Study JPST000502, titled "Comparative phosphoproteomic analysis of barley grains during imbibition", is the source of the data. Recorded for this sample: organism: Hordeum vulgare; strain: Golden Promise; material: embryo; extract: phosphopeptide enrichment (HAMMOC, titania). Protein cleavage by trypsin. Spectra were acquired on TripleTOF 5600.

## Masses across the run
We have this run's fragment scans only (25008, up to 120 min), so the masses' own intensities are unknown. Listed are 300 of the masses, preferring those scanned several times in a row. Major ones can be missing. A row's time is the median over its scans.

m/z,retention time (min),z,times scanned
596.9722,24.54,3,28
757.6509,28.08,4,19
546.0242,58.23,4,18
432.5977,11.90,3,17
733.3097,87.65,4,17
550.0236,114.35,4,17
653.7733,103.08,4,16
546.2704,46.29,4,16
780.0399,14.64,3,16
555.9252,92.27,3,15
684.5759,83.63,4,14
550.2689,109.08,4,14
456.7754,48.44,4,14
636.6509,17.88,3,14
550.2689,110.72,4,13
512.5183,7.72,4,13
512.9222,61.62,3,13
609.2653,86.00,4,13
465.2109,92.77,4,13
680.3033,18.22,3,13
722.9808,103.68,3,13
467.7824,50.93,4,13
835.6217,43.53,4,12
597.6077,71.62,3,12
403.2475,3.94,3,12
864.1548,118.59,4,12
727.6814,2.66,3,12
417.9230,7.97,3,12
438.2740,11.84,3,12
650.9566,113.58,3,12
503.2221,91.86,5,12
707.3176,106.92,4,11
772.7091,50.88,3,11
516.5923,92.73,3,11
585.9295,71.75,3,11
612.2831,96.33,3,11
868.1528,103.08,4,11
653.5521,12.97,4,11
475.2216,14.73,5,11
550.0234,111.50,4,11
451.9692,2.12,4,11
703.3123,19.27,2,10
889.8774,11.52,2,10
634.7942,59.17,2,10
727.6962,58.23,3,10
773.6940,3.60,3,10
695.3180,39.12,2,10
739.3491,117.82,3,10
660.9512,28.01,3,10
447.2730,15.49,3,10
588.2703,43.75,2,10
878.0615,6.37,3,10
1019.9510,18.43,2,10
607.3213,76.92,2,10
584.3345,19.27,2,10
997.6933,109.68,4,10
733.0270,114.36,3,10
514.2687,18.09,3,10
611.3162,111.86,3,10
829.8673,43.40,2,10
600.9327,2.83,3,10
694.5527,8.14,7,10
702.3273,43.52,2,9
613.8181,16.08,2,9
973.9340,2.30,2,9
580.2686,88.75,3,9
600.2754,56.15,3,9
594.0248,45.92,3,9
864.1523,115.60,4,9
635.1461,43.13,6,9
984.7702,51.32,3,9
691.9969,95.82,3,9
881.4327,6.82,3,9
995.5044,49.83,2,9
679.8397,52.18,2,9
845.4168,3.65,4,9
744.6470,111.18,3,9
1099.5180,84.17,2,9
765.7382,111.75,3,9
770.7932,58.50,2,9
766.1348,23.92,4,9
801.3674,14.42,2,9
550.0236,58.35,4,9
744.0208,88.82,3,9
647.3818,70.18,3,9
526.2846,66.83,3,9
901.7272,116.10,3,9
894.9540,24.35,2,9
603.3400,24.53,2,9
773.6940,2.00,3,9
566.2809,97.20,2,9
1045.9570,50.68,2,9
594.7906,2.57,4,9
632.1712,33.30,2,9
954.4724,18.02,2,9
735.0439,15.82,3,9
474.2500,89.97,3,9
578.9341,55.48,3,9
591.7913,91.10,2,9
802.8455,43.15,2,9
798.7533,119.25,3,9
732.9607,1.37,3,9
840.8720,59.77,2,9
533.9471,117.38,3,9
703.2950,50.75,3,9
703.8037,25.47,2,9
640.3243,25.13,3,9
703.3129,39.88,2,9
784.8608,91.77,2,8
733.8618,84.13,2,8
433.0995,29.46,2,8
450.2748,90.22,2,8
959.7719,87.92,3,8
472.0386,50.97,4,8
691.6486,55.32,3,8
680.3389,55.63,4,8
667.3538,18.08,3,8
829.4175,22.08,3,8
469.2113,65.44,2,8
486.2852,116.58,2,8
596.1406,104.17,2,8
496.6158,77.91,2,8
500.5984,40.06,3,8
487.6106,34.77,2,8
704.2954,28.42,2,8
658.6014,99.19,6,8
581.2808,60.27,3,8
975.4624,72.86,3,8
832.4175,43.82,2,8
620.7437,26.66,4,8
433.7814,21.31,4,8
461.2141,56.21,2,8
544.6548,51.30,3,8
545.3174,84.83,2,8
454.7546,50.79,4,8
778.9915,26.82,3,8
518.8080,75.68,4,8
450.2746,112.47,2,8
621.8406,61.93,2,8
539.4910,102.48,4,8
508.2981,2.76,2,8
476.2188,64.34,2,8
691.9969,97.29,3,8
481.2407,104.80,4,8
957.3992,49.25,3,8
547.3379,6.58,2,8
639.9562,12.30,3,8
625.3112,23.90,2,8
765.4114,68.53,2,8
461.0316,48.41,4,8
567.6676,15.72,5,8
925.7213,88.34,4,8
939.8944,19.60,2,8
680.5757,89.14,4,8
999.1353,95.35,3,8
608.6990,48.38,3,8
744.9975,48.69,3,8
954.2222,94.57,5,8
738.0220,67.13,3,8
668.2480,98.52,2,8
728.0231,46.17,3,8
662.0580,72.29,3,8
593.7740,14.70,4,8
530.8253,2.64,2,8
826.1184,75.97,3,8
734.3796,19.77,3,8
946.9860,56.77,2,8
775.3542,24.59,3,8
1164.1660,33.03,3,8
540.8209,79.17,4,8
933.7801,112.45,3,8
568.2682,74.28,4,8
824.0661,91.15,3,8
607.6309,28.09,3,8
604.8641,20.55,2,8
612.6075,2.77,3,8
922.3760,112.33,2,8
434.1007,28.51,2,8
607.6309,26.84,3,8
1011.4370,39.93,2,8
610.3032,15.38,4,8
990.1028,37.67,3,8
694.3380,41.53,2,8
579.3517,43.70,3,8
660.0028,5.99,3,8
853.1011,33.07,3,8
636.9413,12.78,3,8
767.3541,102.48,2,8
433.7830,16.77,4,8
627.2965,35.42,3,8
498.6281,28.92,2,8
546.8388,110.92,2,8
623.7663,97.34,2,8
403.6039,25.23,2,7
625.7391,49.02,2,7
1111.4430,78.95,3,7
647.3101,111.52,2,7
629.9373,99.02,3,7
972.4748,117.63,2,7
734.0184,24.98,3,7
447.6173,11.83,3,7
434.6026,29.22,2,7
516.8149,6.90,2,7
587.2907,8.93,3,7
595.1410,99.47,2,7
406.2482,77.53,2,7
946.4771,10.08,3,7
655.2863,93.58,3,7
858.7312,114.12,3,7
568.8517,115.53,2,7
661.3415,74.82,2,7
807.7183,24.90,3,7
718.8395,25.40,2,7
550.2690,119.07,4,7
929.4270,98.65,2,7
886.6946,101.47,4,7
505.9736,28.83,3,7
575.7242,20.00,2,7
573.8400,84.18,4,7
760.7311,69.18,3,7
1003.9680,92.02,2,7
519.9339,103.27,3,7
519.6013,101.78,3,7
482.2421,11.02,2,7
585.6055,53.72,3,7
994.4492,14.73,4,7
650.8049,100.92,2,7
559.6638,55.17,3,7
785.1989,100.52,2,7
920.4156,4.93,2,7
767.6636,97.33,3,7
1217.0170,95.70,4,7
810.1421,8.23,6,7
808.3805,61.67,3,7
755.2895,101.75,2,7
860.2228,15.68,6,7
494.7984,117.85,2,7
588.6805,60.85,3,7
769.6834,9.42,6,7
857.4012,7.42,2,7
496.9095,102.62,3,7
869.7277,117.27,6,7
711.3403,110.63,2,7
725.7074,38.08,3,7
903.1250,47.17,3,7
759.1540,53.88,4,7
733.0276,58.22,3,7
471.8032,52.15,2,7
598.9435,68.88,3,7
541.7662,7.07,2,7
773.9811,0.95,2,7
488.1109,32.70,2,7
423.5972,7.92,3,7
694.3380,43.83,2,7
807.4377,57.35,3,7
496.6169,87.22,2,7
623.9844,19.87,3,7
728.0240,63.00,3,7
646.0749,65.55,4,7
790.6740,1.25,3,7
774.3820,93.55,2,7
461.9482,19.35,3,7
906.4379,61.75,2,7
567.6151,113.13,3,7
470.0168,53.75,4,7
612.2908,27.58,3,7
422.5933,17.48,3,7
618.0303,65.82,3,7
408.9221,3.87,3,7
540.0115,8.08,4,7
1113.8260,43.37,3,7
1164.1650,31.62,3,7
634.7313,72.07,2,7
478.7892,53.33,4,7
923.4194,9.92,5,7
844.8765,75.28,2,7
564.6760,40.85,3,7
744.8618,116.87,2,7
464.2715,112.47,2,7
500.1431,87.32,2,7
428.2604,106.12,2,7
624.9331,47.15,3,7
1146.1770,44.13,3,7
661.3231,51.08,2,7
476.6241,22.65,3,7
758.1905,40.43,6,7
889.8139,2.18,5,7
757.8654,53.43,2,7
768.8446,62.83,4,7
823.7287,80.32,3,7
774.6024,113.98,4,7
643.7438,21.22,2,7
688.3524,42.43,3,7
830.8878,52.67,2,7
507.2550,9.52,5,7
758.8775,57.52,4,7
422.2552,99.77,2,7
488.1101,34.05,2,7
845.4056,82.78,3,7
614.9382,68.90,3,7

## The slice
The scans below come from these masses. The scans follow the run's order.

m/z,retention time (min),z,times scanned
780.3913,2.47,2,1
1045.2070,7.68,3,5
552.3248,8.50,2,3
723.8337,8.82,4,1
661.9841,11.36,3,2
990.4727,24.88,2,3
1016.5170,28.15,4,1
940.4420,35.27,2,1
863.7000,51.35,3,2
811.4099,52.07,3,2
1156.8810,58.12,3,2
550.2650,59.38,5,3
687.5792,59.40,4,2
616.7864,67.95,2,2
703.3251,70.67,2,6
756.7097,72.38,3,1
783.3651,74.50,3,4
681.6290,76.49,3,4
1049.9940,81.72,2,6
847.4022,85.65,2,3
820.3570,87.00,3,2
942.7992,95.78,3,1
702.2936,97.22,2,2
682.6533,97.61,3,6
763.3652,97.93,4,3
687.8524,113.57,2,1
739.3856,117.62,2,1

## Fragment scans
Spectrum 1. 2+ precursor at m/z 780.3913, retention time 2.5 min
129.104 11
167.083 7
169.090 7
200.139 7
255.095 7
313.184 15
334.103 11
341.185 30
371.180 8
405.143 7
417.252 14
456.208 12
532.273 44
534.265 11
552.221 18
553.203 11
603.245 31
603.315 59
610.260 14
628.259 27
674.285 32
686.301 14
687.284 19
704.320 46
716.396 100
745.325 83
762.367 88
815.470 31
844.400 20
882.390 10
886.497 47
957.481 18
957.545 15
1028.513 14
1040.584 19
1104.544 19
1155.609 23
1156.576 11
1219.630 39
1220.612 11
Putative peptide: (ac)-ANIDM(ox)AAVLADLER
ID confidence: 99%
Marked peaks: a3 (313.18) | b3 (341.19) | y3 (417.25) | b4 (456.21) | y4 (532.27) | b5 (603.25) | y5 (603.32) | b6 (674.29) | y6 (716.40) | b7 (745.33) | y7 (815.47) | b8 (844.40) | y8 (886.50) | b9 (957.48) | y9 (957.55) | b10 (1028.51) | y10-64 (1040.58) | y11-64 (1155.61) | y11 (1219.63)

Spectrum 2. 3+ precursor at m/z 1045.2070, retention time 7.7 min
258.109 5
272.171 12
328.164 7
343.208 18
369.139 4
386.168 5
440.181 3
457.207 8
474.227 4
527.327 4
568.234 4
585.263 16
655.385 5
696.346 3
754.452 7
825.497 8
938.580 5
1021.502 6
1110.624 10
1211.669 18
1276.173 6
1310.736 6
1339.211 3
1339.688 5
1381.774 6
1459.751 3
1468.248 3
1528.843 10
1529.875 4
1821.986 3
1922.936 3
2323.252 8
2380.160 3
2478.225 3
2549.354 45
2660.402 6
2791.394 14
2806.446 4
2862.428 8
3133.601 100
Putative peptide: AQQEQPEPIQYGHVFAVTGDLAVQAIAPR
ID confidence: 99%
Marked peaks: internal QE (258.11) | y2 (272.17) | b3 (328.16) | y3 (343.21) | internal QQE (386.17) | b4-17 (440.18) | b4 (457.21) | y5 (527.33) | b5-17 (568.23) | b5 (585.26) | y6 (655.39) | internal PIQYGH (696.35) | y7 (754.45) | y8 (825.50) | y9 (938.58) | b9 (1021.50) | y11 (1110.62) | y12 (1211.67) | y13 (1310.74) | y25(2+) (1339.21) | y14 (1381.77) | y15 (1528.84) | y18 (1821.99) | b17 (1922.94) | y22 (2323.25) | b22 (2380.16) | y24 (2549.35) | y25-17 (2660.40) | b26 (2791.39) | y26 (2806.45) | b27 (2862.43) | precursor (3133.60)

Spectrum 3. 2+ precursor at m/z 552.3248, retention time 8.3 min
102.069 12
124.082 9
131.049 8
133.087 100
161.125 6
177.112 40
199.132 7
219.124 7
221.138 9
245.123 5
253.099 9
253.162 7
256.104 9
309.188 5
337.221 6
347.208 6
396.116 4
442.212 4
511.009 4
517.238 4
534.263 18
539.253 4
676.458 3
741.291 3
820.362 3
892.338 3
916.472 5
Putative peptide: unknown

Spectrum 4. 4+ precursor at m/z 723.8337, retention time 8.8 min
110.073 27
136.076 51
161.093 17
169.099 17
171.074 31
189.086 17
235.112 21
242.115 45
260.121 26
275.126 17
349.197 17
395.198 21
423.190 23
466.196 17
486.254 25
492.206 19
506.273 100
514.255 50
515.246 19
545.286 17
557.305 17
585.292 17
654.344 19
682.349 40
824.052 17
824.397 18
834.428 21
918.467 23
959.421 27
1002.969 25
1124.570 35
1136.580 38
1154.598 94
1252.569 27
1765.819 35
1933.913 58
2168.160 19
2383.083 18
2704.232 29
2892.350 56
Putative peptide: TSAYSSYQAPAPAAHHPPAQVSS(ph)PSFR
ID confidence: 50%
Next best: TSAYSSYQAPAPAAHHPPAQVS(ph)SPSFR, probability 40%
The peaks do not settle the modification site.
Marked peaks (best match): imm(H) (110.07) | imm(Y) (136.08) | a2 (161.09) | internal AP (169.10) | b2-18 (171.07) | b2 (189.09) | b3-18 (242.12) | b3 (260.12) | internal HH (275.13) | b4 (423.19) | internal SSYQ (466.20) | b5-18 (492.21) | y4 (506.27) | internal PAAHH (514.26) | internal PAPAAH (545.29) | y23(3+) (824.05) | y16-98(2+) (834.43) | y18-98(2+) (918.47) | b9 (959.42) | y19(2+) (1002.97) | y11-98 (1154.60) | y11 (1252.57) | y16 (1765.82) | y18 (1933.91) | y22 (2383.08) | y25 (2704.23)

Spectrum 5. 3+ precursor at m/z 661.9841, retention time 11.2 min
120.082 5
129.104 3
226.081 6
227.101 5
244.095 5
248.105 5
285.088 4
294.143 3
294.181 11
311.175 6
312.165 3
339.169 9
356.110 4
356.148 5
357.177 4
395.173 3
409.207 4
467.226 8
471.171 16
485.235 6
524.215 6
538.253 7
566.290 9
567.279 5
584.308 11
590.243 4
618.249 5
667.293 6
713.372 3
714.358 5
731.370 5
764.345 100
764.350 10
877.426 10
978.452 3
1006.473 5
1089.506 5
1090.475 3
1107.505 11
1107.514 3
Putative peptide: ENIQVFGW(kyn)EIPEEDFK
ID confidence: 90%
Marked peaks: imm(F) (120.08) | y1-18 (129.10) | b2-18 (226.08) | internal PE (227.10) | b2 (244.10) | internal GW(kyn) (248.11) | y2 (294.18) | b3-18 (339.17) | internal PEE (356.15) | b3 (357.18) | internal FGW(kyn) (395.17) | y3 (409.21) | b4-18 (467.23) | internal PEED (471.17) | b4 (485.24) | internal FGW(kyn)E (524.22) | y4 (538.25) | b5-18 (566.29) | b5-17 (567.28) | b5 (584.31) | y5 (667.29) | b6-18 (713.37) | b6-17 (714.36) | b6 (731.37) | y6 (764.35) | y7 (877.43) | b8 (978.45) | y8 (1006.47) | b9-18 (1089.51) | b9-17 (1090.48) | b9 (1107.51)

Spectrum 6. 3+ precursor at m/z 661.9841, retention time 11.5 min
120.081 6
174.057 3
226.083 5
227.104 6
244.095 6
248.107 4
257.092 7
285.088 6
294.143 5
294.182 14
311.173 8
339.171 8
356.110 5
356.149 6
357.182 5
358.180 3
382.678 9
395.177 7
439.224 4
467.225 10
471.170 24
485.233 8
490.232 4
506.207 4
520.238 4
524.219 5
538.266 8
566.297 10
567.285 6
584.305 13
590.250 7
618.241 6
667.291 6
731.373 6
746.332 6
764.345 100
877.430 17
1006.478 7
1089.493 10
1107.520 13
The same precursor as scan 5 and at about the same time. Recurring here: scan 5's b5, b6, b9, y2, y5, y6, y7 and y8.
Putative peptide: ENIQVFGW(kyn)EIPEEDFK
ID confidence: 85%
Marked peaks: imm(F) (120.08) | b2-18 (226.08) | internal PE (227.10) | b2 (244.10) | y2 (294.18) | b3-18 (339.17) | internal PEE (356.15) | b3 (357.18) | y6(2+) (382.68) | y7(2+) (439.22) | b4-18 (467.23) | internal PEED (471.17) | b4 (485.23) | internal GW(kyn)EI (490.23) | y4-18 (520.24) | internal FGW(kyn)E (524.22) | b5-18 (566.30) | b5-17 (567.29) | b5 (584.31) | internal PEEDF (618.24) | y5 (667.29) | b6 (731.37) | y6-18 (746.33) | y6 (764.35) | y7 (877.43) | y8 (1006.48) | b9-18 (1089.49) | b9 (1107.52)

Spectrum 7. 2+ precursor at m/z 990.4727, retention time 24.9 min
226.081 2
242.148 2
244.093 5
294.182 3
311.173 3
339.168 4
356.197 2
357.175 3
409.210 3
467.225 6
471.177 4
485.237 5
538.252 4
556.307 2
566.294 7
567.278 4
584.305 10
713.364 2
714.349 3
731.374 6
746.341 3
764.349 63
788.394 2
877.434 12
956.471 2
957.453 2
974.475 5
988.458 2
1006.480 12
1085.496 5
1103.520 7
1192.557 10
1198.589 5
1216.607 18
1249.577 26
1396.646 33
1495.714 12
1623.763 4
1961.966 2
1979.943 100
Compared with scan 5, the neutral mass is about 4.00 Da lighter. Shared peaks include scan 5's b5, b6, y2, y3, y4, y6, y7 and y8. Shifted by that mass: that scan's b9 to 1103.52.
Putative peptide: ENIQVFGWEIPEEDFK
ID confidence: 99%
Marked peaks: b2-18 (226.08) | internal IQ (242.15) | b2 (244.09) | y2 (294.18) | b3-18 (339.17) | b3 (357.18) | y3 (409.21) | b4-18 (467.23) | internal PEED (471.18) | b4 (485.24) | y4 (538.25) | a5 (556.31) | b5-18 (566.29) | b5-17 (567.28) | b5 (584.31) | b6-18 (713.36) | b6-17 (714.35) | b6 (731.37) | y6-18 (746.34) | y6 (764.35) | b7 (788.39) | y7 (877.43) | b8-18 (956.47) | b8-17 (957.45) | b8 (974.48) | y8-18 (988.46) | y8 (1006.48) | b9 (1103.52) | y9 (1192.56) | b10-18 (1198.59) | b10 (1216.61) | y10 (1249.58) | y11 (1396.65) | y12 (1495.71) | y13 (1623.76) | precursor (1979.94)

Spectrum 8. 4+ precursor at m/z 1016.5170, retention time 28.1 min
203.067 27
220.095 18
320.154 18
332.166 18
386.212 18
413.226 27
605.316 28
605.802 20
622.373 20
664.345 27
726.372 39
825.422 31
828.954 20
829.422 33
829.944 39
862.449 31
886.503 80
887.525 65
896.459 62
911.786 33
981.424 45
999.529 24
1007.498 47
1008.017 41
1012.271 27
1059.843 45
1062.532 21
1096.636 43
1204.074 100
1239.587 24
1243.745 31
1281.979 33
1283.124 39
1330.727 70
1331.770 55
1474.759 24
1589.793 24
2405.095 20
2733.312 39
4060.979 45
Putative peptide: RLPFVSSVPIFSPASAPTLNDFAGHDYALVTEGGDSLSK
ID confidence: 60%
Marked peaks: y7(2+) (332.17) | b11(2+) (622.37) | b16(2+) (828.95) | b8 (886.50) | y27(3+) (911.79) | precursor-17(4+) (1012.27) | y31(3+) (1059.84) | b10 (1096.64) | y23(2+) (1204.07) | y24(2+) (1239.59) | y25(2+) (1283.12) | b12 (1330.73) | y27 (2733.31)

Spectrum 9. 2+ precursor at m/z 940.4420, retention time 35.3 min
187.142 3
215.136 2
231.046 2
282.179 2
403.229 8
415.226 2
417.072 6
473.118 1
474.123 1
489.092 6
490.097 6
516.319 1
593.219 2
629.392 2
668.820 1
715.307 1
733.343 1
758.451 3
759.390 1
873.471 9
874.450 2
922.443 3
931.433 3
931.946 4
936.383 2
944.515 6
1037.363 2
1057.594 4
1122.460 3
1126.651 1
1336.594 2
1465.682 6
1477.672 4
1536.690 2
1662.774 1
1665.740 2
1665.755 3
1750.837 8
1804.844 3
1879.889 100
Putative peptide: TIAEC(gsh)LADELINAAK
ID confidence: 90%
Marked peaks: a2 (187.14) | b2 (215.14) | y4 (403.23) | b4 (415.23) | y5 (516.32) | y6 (629.39) | y11(2+) (733.34) | y7 (758.45) | y8 (873.47) | precursor-18(2+) (931.43) | precursor-17(2+) (931.95) | b6 (936.38) | y9 (944.52) | y10 (1057.59) | b8 (1122.46) | y11 (1465.68) | b11 (1477.67) | b13 (1662.77) | y13 (1665.74) | precursor (1879.89)

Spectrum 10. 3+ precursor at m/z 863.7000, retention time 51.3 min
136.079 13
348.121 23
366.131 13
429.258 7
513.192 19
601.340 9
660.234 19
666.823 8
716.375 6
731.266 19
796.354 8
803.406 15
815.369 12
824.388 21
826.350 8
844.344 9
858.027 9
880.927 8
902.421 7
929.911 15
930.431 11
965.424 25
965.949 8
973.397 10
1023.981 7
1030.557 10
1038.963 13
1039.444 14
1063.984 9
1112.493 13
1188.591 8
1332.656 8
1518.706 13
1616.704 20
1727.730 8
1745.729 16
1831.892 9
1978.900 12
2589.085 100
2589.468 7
Putative peptide: DSYFM(ox)AIEGESGGTGAVSDATGS(ph)RK
ID confidence: 90%
Next best: DSYFM(ox)AIEGESGGTGAVSDAT(ph)GSRK, probability 5%
The peaks do not settle the modification site.
Marked peaks (best match): imm(Y) (136.08) | b3-18 (348.12) | b3 (366.13) | y4-98 (429.26) | b4 (513.19) | y6-98 (601.34) | b5 (660.23) | y15-98(2+) (666.82) | y7-98 (716.38) | b6 (731.27) | y8-98 (803.41) | y18-98(2+) (824.39) | b7-18 (826.35) | b7 (844.34) | precursor-17(3+) (858.03) | y19-98(2+) (880.93) | y19(2+) (929.91) | y20(2+) (965.42) | b8 (973.40) | y21(2+) (1038.96) | y22(2+) (1112.49) | y13-98 (1188.59) | y15-98 (1332.66) | y17-98 (1518.71) | y17 (1616.70) | y18-18 (1727.73) | y18 (1745.73) | y20-98 (1831.89) | y21-98 (1978.90) | precursor (2589.09)

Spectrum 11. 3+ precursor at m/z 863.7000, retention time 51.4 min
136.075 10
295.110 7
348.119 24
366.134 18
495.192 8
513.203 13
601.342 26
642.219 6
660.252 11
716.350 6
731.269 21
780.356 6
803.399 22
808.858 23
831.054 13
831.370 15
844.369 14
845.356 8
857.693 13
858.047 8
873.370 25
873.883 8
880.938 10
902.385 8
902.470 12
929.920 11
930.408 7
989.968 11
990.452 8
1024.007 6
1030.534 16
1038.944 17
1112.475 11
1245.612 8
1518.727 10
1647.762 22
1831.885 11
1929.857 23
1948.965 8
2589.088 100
The same precursor as scan 10 and at about the same time. The peaks in common include scan 10's b3, b4, b6, y19(2+), y21(2+) and y22(2+).
Putative peptide: DSYFM(ox)AIEGESGGTGAVSDATGS(ph)RK
ID confidence: 55%
Next best: DSYFM(ox)AIEGESGGTGAVSDAT(ph)GSRK, probability 30%
The peaks do not settle the modification site.
Marked peaks (best match): imm(Y) (136.08) | internal FM(ox) (295.11) | b3-18 (348.12) | b3 (366.13) | b4-18 (495.19) | b4 (513.20) | y6-98 (601.34) | b5-18 (642.22) | b6 (731.27) | b7-64 (780.36) | y8-98 (803.40) | y17(2+) (808.86) | precursor-98(3+) (831.05) | b7 (844.37) | precursor-18(3+) (857.69) | y18(2+) (873.37) | y19-98(2+) (880.94) | y9-98 (902.47) | y19(2+) (929.92) | y21-98(2+) (989.97) | y11-98 (1030.53) | y21(2+) (1038.94) | y22(2+) (1112.48) | y14-98 (1245.61) | y17-98 (1518.73) | y18-98 (1647.76) | y20-98 (1831.89) | y20 (1929.86) | precursor (2589.09)

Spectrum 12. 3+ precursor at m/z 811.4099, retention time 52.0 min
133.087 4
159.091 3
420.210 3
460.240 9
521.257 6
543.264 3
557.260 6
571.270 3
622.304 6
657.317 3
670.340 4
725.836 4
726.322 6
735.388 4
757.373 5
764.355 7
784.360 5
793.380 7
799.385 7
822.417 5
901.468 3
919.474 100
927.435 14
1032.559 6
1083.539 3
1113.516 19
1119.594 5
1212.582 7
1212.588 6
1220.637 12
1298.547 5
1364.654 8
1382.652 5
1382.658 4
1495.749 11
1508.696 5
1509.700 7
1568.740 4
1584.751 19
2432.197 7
Putative peptide: VGAEAELEQWVTSLPSLTTGESK
ID confidence: 99%
Marked peaks: imm(W) (159.09) | y4 (420.21) | y9(2+) (460.24) | y5 (521.26) | b6 (557.26) | y6 (622.30) | b7 (670.34) | y7 (735.39) | b8 (799.39) | y8 (822.42) | y9-18 (901.47) | y9 (919.47) | b9 (927.44) | y10 (1032.56) | b10 (1113.52) | y11 (1119.59) | b11 (1212.59) | y12 (1220.64) | b13-18 (1382.66) | b14-18 (1495.75)

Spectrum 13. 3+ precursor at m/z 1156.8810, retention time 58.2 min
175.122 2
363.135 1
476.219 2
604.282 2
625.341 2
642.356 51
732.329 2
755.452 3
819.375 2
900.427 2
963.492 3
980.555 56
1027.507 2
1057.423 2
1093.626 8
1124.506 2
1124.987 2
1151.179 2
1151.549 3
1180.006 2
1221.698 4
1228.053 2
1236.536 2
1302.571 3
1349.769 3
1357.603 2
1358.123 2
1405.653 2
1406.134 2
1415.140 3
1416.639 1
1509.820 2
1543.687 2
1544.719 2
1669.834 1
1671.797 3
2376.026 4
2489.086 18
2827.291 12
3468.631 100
Putative peptide: SQM(ox)LQQSSC(cam)HVLQQQC(cam)C(cam)QQLPQIPEQIR
ID confidence: 50%
Next best: SQM(ox)LQQSSC(cam)HVLQQQC(cam)C(cam)QQLPQIPEQLR, probability 50%
The sequence fits with Ile and with Leu.
Marked peaks (best match): y1 (175.12) | b3 (363.14) | b4 (476.22) | b5 (604.28) | y5-17 (625.34) | y5 (642.36) | b6 (732.33) | y6 (755.45) | b7 (819.38) | b15(2+) (900.43) | y15(2+) (963.49) | y8 (980.56) | y16(2+) (1027.51) | y9 (1093.63) | b19-17(2+) (1180.01) | y10 (1221.70) | b20-17(2+) (1236.54) | b11 (1302.57) | y11 (1349.77) | b22(2+) (1357.60) | b23-17(2+) (1405.65) | y12 (1509.82) | b13 (1543.69) | y25-18(2+) (1544.72) | y13 (1669.83) | b14 (1671.80) | b19 (2376.03) | b20 (2489.09) | b23 (2827.29) | precursor (3468.63)

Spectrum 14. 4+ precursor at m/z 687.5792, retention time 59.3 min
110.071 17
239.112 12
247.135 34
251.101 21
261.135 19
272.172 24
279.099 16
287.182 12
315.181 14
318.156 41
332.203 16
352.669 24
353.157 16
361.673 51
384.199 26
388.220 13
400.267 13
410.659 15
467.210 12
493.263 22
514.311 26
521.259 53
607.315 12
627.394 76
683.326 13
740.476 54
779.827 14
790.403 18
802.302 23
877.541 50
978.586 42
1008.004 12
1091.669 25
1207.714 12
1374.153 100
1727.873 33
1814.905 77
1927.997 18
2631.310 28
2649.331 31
Putative peptide: RSAS(ph)HNSLSGSDDFDLTHLLNKPR
ID confidence: 80%
Next best: RS(ph)ASHNSLSGSDDFDLTHLLNKPR, probability 15%
The peaks do not settle the modification site.
Marked peaks (best match): imm(H) (110.07) | b5-98(2+) (261.14) | y2 (272.17) | a3 (287.18) | b3 (315.18) | b6-98(2+) (318.16) | b7-98(2+) (361.67) | b4-98 (384.20) | y3 (400.27) | b7(2+) (410.66) | y4 (514.31) | b5-98 (521.26) | y5 (627.39) | precursor-17(4+) (683.33) | y6 (740.48) | b15-98(2+) (779.83) | b7-18 (802.30) | y7 (877.54) | y8 (978.59) | y9 (1091.67) | precursor(2+) (1374.15) | y15 (1727.87) | y16 (1814.91) | y17 (1928.00)

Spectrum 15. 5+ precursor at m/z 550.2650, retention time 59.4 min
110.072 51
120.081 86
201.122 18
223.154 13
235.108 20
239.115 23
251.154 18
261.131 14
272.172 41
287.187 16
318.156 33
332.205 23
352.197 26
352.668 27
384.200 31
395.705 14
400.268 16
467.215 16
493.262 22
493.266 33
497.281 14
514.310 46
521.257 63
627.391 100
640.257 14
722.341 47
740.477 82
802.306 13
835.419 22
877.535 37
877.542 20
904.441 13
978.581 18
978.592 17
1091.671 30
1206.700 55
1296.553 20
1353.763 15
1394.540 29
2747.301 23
Putative peptide: RSAS(ph)HNSLSGSDDFDLTHLLNKPR
ID confidence: 55%
Next best: RS(ph)ASHNSLSGSDDFDLTHLLNKPR, probability 40%
The peaks do not settle the modification site.
Marked peaks (best match): imm(H) (110.07) | imm(F) (120.08) | internal SL (201.12) | internal TH (239.12) | b5-98(2+) (261.13) | y2 (272.17) | a3 (287.19) | b6-98(2+) (318.16) | internal LTH (352.20) | b4-98 (384.20) | y3 (400.27) | y4-17 (497.28) | y4 (514.31) | b5-98 (521.26) | y5 (627.39) | b12(2+) (640.26) | b7-98 (722.34) | y6 (740.48) | b7-18 (802.31) | b8-98 (835.42) | y7 (877.54) | y8 (978.58) | y9 (1091.67) | y10 (1206.70) | b13-98 (1296.55) | y11 (1353.76) | b13 (1394.54) | precursor (2747.30)

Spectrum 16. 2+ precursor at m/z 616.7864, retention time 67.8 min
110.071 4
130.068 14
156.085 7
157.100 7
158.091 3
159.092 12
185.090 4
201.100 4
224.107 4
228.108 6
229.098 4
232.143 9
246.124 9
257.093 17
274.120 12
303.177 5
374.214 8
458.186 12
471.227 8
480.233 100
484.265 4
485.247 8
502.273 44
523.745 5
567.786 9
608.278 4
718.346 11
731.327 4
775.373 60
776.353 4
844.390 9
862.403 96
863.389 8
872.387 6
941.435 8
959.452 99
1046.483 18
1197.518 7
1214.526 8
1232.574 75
Putative peptide: WSPSGTDQAAGR
ID confidence: 99%
Marked peaks: y1-17 (158.09) | imm(W) (159.09) | internal SP (185.09) | y2 (232.14) | a2 (246.12) | b2 (274.12) | y3 (303.18) | y4 (374.21) | internal PSGTD (458.19) | y10-18(2+) (471.23) | y10(2+) (480.23) | y5-17 (485.25) | y5 (502.27) | y11(2+) (523.75) | precursor-17(2+) (608.28) | y7 (718.35) | y8 (775.37) | y9-18 (844.39) | y9 (862.40) | y10-18 (941.44) | y10 (959.45) | y11 (1046.48)

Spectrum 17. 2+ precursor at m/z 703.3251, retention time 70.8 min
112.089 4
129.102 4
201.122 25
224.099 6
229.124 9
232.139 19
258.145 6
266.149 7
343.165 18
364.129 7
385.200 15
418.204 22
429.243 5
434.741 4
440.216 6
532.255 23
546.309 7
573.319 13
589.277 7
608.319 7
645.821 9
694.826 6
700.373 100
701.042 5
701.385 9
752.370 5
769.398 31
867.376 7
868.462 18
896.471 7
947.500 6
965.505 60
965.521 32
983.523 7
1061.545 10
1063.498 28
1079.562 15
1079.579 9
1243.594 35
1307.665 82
Putative peptide: DINPVS(ph)PGKGEGR
ID confidence: 99%
Marked peaks: a2 (201.12) | y2 (232.14) | b3 (343.17) | internal PVS(ph) (364.13) | y8-98(2+) (385.20) | y4 (418.20) | y9-98(2+) (434.74) | b4 (440.22) | y10(2+) (532.26) | y5 (546.31) | y11(2+) (589.28) | y12(2+) (645.82) | precursor-17(2+) (694.83) | y7 (700.37) | y8-98 (769.40) | y8 (867.38) | y9-98 (868.46) | b10-98 (947.50) | y10-98 (965.52) | y10 (1063.50) | y11-98 (1079.56)

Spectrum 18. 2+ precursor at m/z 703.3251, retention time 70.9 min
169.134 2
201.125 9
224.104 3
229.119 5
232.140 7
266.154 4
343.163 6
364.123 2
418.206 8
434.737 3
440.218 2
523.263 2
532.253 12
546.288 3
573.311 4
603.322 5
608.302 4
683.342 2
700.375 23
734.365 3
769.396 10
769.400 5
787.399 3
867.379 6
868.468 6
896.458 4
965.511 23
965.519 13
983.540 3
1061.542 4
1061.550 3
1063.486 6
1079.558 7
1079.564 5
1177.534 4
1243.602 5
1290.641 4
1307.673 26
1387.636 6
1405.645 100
The same precursor as scan 17 and at about the same time. Recurring here: that scan's b3, b4, y2, y4, y7, y8, y10 and y10(2+).
Putative peptide: DINPVS(ph)PGKGEGR
ID confidence: 99%
Marked peaks: a2 (201.13) | b2 (229.12) | y2 (232.14) | b3 (343.16) | y4 (418.21) | y9-98(2+) (434.74) | b4 (440.22) | y10(2+) (532.25) | y6 (603.32) | b6-98 (608.30) | y7-17 (683.34) | y7 (700.38) | y8-98 (769.40) | y8 (867.38) | y9-98 (868.47) | y10-98 (965.52) | y10 (1063.49) | y11-98 (1079.56) | y11 (1177.53) | y12 (1290.64) | precursor (1405.65)

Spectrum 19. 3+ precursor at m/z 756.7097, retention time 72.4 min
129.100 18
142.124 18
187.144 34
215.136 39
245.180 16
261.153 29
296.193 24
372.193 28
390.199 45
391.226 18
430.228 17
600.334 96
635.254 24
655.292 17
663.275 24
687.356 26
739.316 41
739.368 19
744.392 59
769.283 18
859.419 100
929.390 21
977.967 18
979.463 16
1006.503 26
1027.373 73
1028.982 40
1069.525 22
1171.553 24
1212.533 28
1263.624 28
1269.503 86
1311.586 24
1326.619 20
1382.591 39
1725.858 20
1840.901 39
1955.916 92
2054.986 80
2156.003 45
Putative peptide: LTVDDELRTGYFNGSPLEGGK
ID confidence: 90%
Marked peaks: a2 (187.14) | b2 (215.14) | y3 (261.15) | b3-18 (296.19) | y4-18 (372.19) | y4 (390.20) | y6 (600.33) | b6-18 (655.29) | y7 (687.36) | y8 (744.39) | y18(2+) (977.97) | y20-17(2+) (1069.53) | b11 (1263.62) | y13 (1326.62)

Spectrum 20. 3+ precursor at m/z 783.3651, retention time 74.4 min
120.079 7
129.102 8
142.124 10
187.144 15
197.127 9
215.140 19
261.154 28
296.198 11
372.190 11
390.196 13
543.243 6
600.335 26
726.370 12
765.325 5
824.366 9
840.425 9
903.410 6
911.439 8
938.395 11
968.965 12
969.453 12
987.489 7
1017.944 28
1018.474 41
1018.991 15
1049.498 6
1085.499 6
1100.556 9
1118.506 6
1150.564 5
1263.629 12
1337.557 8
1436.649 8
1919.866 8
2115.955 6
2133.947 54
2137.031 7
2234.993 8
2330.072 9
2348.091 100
Compared with scan 19, the neutral mass is about 79.97 Da heavier. Shared peaks include that scan's b2, b11, y3, y4 and y6. Moved by the same mass, divided by the ion's charge: scan 19's y8 to 824.37, y18(2+) to 1017.94.
Putative peptide: LTVDDELRTGYFNGS(ph)PLEGGK
ID confidence: 99%
Marked peaks: imm(F) (120.08) | y1-18 (129.10) | a2 (187.14) | b2-18 (197.13) | b2 (215.14) | y3 (261.15) | b3-18 (296.20) | y4-18 (372.19) | y4 (390.20) | y10(2+) (543.24) | y6 (600.34) | y8-98 (726.37) | y8 (824.37) | y9-98 (840.43) | y17-98(2+) (911.44) | y9 (938.40) | y18-98(2+) (968.97) | y10-98 (987.49) | y18(2+) (1017.94) | y19-98(2+) (1018.47) | b10 (1100.56) | y11-98 (1150.56) | b11 (1263.63) | y17 (1919.87) | y19-18 (2115.96) | y19 (2133.95) | y20-98 (2137.03) | y20 (2234.99) | precursor (2348.09)

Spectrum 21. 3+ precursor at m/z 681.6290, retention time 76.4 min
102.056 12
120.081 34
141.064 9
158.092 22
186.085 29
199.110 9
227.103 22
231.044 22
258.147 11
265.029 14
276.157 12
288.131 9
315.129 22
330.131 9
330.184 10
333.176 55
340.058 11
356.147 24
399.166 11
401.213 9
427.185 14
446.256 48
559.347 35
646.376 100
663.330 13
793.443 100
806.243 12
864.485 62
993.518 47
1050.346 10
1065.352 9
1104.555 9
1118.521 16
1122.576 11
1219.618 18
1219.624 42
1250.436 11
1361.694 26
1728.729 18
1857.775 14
Putative peptide: unassigned

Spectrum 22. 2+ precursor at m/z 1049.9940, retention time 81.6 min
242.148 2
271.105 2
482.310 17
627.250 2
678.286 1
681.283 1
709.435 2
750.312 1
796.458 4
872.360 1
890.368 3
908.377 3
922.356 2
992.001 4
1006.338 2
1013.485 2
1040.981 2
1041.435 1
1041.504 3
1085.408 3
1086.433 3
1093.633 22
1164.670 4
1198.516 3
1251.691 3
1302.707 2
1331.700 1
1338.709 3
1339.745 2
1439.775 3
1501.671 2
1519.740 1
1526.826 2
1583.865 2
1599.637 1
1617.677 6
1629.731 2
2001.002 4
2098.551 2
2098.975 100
Putative peptide: NSS(ph)FGSTSSAPSLSNLPPIR
ID confidence: 35%
Next best: NSSFGSTS(ph)SAPSLSNLPPIR, probability 30%; NS(ph)SFGSTSSAPSLSNLPPIR, probability 20%
The peaks do not settle the modification site.
Marked peaks (best match): b3-98 (271.11) | y4 (482.31) | y6 (709.44) | b8-98 (750.31) | y7 (796.46) | b10-98 (908.38) | b10 (1006.34) | precursor-18(2+) (1040.98) | b11-18 (1085.41) | y10 (1093.63) | y11 (1164.67) | y12 (1251.69) | y14 (1439.78) | y15 (1526.83) | y16 (1583.87) | b16-18 (1599.64) | b16 (1617.68) | precursor (2098.98)

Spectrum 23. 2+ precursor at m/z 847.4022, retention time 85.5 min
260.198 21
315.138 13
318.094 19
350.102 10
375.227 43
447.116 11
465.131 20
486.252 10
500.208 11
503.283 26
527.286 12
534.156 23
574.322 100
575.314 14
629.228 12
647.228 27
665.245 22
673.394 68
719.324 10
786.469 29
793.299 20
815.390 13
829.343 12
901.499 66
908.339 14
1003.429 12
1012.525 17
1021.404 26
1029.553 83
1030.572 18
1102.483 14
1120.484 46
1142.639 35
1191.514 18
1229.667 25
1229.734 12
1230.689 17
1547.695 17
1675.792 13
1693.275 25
Putative peptide: DSDM(ox)SLQDIVAQDIK
ID confidence: 99%
Marked peaks: y2 (260.20) | b3 (318.09) | internal SDM(ox) (350.10) | y3 (375.23) | b4-18 (447.12) | b4 (465.13) | y4-17 (486.25) | y4 (503.28) | b5-18 (534.16) | y5 (574.32) | b6-18 (647.23) | b6 (665.25) | y6 (673.39) | y7 (786.47) | b7 (793.30) | y8 (901.50) | b8 (908.34) | y9-17 (1012.53) | b9 (1021.40) | y9 (1029.55) | b10-18 (1102.48) | b10 (1120.48) | y10 (1142.64) | b11 (1191.51) | y11 (1229.67) | b14 (1547.70)

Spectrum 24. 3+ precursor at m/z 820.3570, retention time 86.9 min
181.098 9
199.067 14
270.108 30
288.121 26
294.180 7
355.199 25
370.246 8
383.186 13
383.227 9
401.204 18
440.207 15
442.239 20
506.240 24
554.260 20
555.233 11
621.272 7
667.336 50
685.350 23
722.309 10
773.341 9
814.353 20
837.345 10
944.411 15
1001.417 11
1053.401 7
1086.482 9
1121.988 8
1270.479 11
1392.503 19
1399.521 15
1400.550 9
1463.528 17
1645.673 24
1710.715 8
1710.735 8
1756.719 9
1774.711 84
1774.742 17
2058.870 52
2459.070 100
Putative peptide: ESALGNIPTIAFC(gsh)DTDSPM(ox)R
ID confidence: 85%
Marked peaks: b3-18 (270.11) | b3 (288.12) | b4-18 (383.19) | b4 (401.20) | b5-18 (440.21) | y4 (506.24) | b6-18 (554.26) | b6-17 (555.23) | y5 (621.27) | b7-18 (667.34) | b7 (685.35) | y6 (722.31) | y7-64 (773.34) | precursor-18(3+) (814.35) | y7 (837.35) | y14(2+) (944.41) | y15(2+) (1001.42) | y17(2+) (1086.48) | y18(2+) (1121.99) | y9 (1392.50) | y10-64 (1399.52) | y10 (1463.53) | y13-64 (1710.72) | y13-18 (1756.72) | y13 (1774.71) | y16 (2058.87) | precursor (2459.07)

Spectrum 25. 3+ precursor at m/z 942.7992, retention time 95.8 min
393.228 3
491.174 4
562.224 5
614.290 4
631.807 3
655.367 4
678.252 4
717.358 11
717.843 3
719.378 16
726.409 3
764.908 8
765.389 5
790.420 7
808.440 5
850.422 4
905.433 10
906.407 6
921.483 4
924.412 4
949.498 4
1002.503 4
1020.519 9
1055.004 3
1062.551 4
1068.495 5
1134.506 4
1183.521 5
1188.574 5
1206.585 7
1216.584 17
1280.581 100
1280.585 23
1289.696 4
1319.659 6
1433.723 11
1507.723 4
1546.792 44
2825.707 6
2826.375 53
Putative peptide: EGAPTAVSHGLWLNIPDYDAPTQM(ox)VK
ID confidence: 85%
Marked peaks: internal PDYD (491.17) | b14(2+) (717.36) | y6 (719.38) | y7-64 (726.41) | b15-18(2+) (764.91) | b15-17(2+) (765.39) | y7 (790.42) | y8 (905.43) | b11-18 (1002.50) | b11 (1020.52) | y9 (1068.50) | y10 (1183.52) | b12-18 (1188.57) | b12 (1206.59) | y11-64 (1216.58) | y11 (1280.58) | b13 (1319.66) | b14 (1433.72) | y13 (1507.72) | b15 (1546.79) | precursor (2826.38)

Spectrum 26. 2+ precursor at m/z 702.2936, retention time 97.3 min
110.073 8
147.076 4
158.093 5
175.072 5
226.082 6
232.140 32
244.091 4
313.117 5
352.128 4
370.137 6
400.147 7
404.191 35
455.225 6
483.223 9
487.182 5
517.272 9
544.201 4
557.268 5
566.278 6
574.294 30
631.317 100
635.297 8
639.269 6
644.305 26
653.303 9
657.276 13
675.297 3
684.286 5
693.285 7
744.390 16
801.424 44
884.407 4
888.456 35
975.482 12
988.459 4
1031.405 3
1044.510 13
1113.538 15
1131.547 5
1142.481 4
Putative peptide: SSSS(ph)SSGLGGIGDGR
ID confidence: 95%
Marked peaks: a2 (147.08) | y1-17 (158.09) | b2 (175.07) | y2 (232.14) | b3-18 (244.09) | y4 (404.19) | y5 (517.27) | y6-17 (557.27) | y13-98(2+) (566.28) | y6 (574.29) | y7 (631.32) | precursor-98(2+) (653.30) | b8-98 (675.30) | precursor-18(2+) (693.29) | y8 (744.39) | y9 (801.42) | y10 (888.46) | y11 (975.48) | y12-98 (1044.51) | y13-98 (1131.55) | y12 (1142.48)

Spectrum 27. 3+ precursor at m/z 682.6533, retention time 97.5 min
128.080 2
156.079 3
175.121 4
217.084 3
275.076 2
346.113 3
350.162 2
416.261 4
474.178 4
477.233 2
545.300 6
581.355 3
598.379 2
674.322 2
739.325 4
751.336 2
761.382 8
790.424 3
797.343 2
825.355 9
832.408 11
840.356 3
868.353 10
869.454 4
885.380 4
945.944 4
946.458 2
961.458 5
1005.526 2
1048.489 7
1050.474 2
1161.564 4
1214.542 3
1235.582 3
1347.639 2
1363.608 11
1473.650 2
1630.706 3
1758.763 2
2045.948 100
Putative peptide: no peptide assigned

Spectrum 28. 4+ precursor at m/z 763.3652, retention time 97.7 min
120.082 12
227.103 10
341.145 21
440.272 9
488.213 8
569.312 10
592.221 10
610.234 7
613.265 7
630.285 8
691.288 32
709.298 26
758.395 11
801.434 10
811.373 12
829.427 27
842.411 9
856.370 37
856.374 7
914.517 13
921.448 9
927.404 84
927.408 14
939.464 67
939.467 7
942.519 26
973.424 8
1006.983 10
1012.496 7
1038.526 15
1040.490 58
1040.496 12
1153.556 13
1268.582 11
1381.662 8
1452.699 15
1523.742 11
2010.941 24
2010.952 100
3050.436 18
Putative peptide: RAS(ph)QSVFALPENFAALDDVPASDEHRK
ID confidence: 95%
Marked peaks: imm(F) (120.08) | internal PE (227.10) | internal PEN (341.15) | y3 (440.27) | internal PENF (488.21) | y4 (569.31) | b5-18 (592.22) | b5 (610.23) | internal PENFAA (630.29) | b6-18 (691.29) | b6 (709.30) | b7-98 (758.40) | b8-98 (829.43) | y7 (842.41) | b7 (856.37) | y8-18 (921.45) | b8 (927.41) | y8 (939.46) | b9-98 (942.52) | a9 (1012.50) | y9 (1038.53) | b9 (1040.49) | y10 (1153.56) | y11 (1268.58) | y12 (1381.66) | y13 (1452.70) | y14 (1523.74) | y18 (2010.95) | precursor (3050.44)

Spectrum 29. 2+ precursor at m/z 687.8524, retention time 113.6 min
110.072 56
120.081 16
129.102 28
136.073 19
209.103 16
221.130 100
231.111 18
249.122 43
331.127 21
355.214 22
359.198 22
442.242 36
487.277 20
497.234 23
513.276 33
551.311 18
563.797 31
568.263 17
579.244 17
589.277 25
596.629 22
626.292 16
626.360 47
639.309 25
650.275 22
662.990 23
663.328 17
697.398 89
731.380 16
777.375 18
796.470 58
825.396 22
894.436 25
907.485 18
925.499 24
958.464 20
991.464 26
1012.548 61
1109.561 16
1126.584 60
Putative peptide: TFNSEVALASHAK
ID confidence: 99%
Marked peaks: imm(H) (110.07) | imm(F) (120.08) | y1-18 (129.10) | internal HA (209.10) | a2 (221.13) | b2-18 (231.11) | b2 (249.12) | internal NSE (331.13) | y3 (355.21) | y4 (442.24) | y5 (513.28) | y11(2+) (563.80) | b5 (579.24) | y6 (626.36) | y7 (697.40) | y8 (796.47) | y9-18 (907.49) | y9 (925.50) | y10 (1012.55) | y11-17 (1109.56) | y11 (1126.58)

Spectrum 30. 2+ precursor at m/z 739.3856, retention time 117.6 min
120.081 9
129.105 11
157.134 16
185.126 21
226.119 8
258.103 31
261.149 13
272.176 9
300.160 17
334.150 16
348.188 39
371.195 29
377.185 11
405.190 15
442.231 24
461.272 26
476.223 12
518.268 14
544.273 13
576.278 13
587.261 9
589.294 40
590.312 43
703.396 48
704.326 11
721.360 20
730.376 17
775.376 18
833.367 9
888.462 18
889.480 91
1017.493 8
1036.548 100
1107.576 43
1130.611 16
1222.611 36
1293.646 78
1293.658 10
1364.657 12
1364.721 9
Putative peptide: LAADAFWIEISNK
ID confidence: 99%
Marked peaks: imm(F) (120.08) | a2 (157.13) | b2 (185.13) | y3 (348.19) | b4 (371.20) | internal AFW (405.19) | b5 (442.23) | y4 (461.27) | internal FWIE (576.28) | b6 (589.29) | y5 (590.31) | y6 (703.40) | precursor-18(2+) (730.38) | b7 (775.38) | b8 (888.46) | y7 (889.48) | b9 (1017.49) | y8 (1036.55) | y9 (1107.58) | y10 (1222.61) | y11 (1293.65)

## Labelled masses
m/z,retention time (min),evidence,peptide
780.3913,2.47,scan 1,(ac)-ANIDM(ox)AAVLADLER
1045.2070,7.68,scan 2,AQQEQPEPIQYGHVFAVTGDLAVQAIAPR
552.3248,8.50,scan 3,unassigned
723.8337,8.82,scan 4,TSAYSSYQAPAPAAHHPPAQVSS(ph)PSFR (site uncertain)
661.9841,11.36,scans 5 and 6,ENIQVFGW(kyn)EIPEEDFK
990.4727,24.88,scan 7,ENIQVFGWEIPEEDFK
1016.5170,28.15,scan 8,RLPFVSSVPIFSPASAPTLNDFAGHDYALVTEGGDSLSK (uncertain)
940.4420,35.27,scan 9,TIAEC(gsh)LADELINAAK
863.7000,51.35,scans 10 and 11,DSYFM(ox)AIEGESGGTGAVSDATGS(ph)RK (site uncertain)
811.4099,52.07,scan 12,VGAEAELEQWVTSLPSLTTGESK
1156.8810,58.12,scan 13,SQM(ox)LQQSSC(cam)HVLQQQC(cam)C(cam)QQLPQIPEQIR (I or L uncertain)
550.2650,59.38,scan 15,RSAS(ph)HNSLSGSDDFDLTHLLNKPR (site uncertain)
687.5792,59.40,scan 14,RSAS(ph)HNSLSGSDDFDLTHLLNKPR (site uncertain)
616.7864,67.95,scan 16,WSPSGTDQAAGR
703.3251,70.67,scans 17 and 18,DINPVS(ph)PGKGEGR
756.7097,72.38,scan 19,LTVDDELRTGYFNGSPLEGGK
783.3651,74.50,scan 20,LTVDDELRTGYFNGS(ph)PLEGGK
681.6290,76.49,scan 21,unassigned
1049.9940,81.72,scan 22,NSS(ph)FGSTSSAPSLSNLPPIR (site uncertain)
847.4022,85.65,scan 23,DSDM(ox)SLQDIVAQDIK
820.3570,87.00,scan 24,ESALGNIPTIAFC(gsh)DTDSPM(ox)R
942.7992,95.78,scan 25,EGAPTAVSHGLWLNIPDYDAPTQM(ox)VK
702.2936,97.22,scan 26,SSSS(ph)SSGLGGIGDGR
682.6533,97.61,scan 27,unassigned
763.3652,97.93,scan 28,RAS(ph)QSVFALPENFAALDDVPASDEHRK
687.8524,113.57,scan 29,TFNSEVALASHAK
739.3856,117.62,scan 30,LAADAFWIEISNK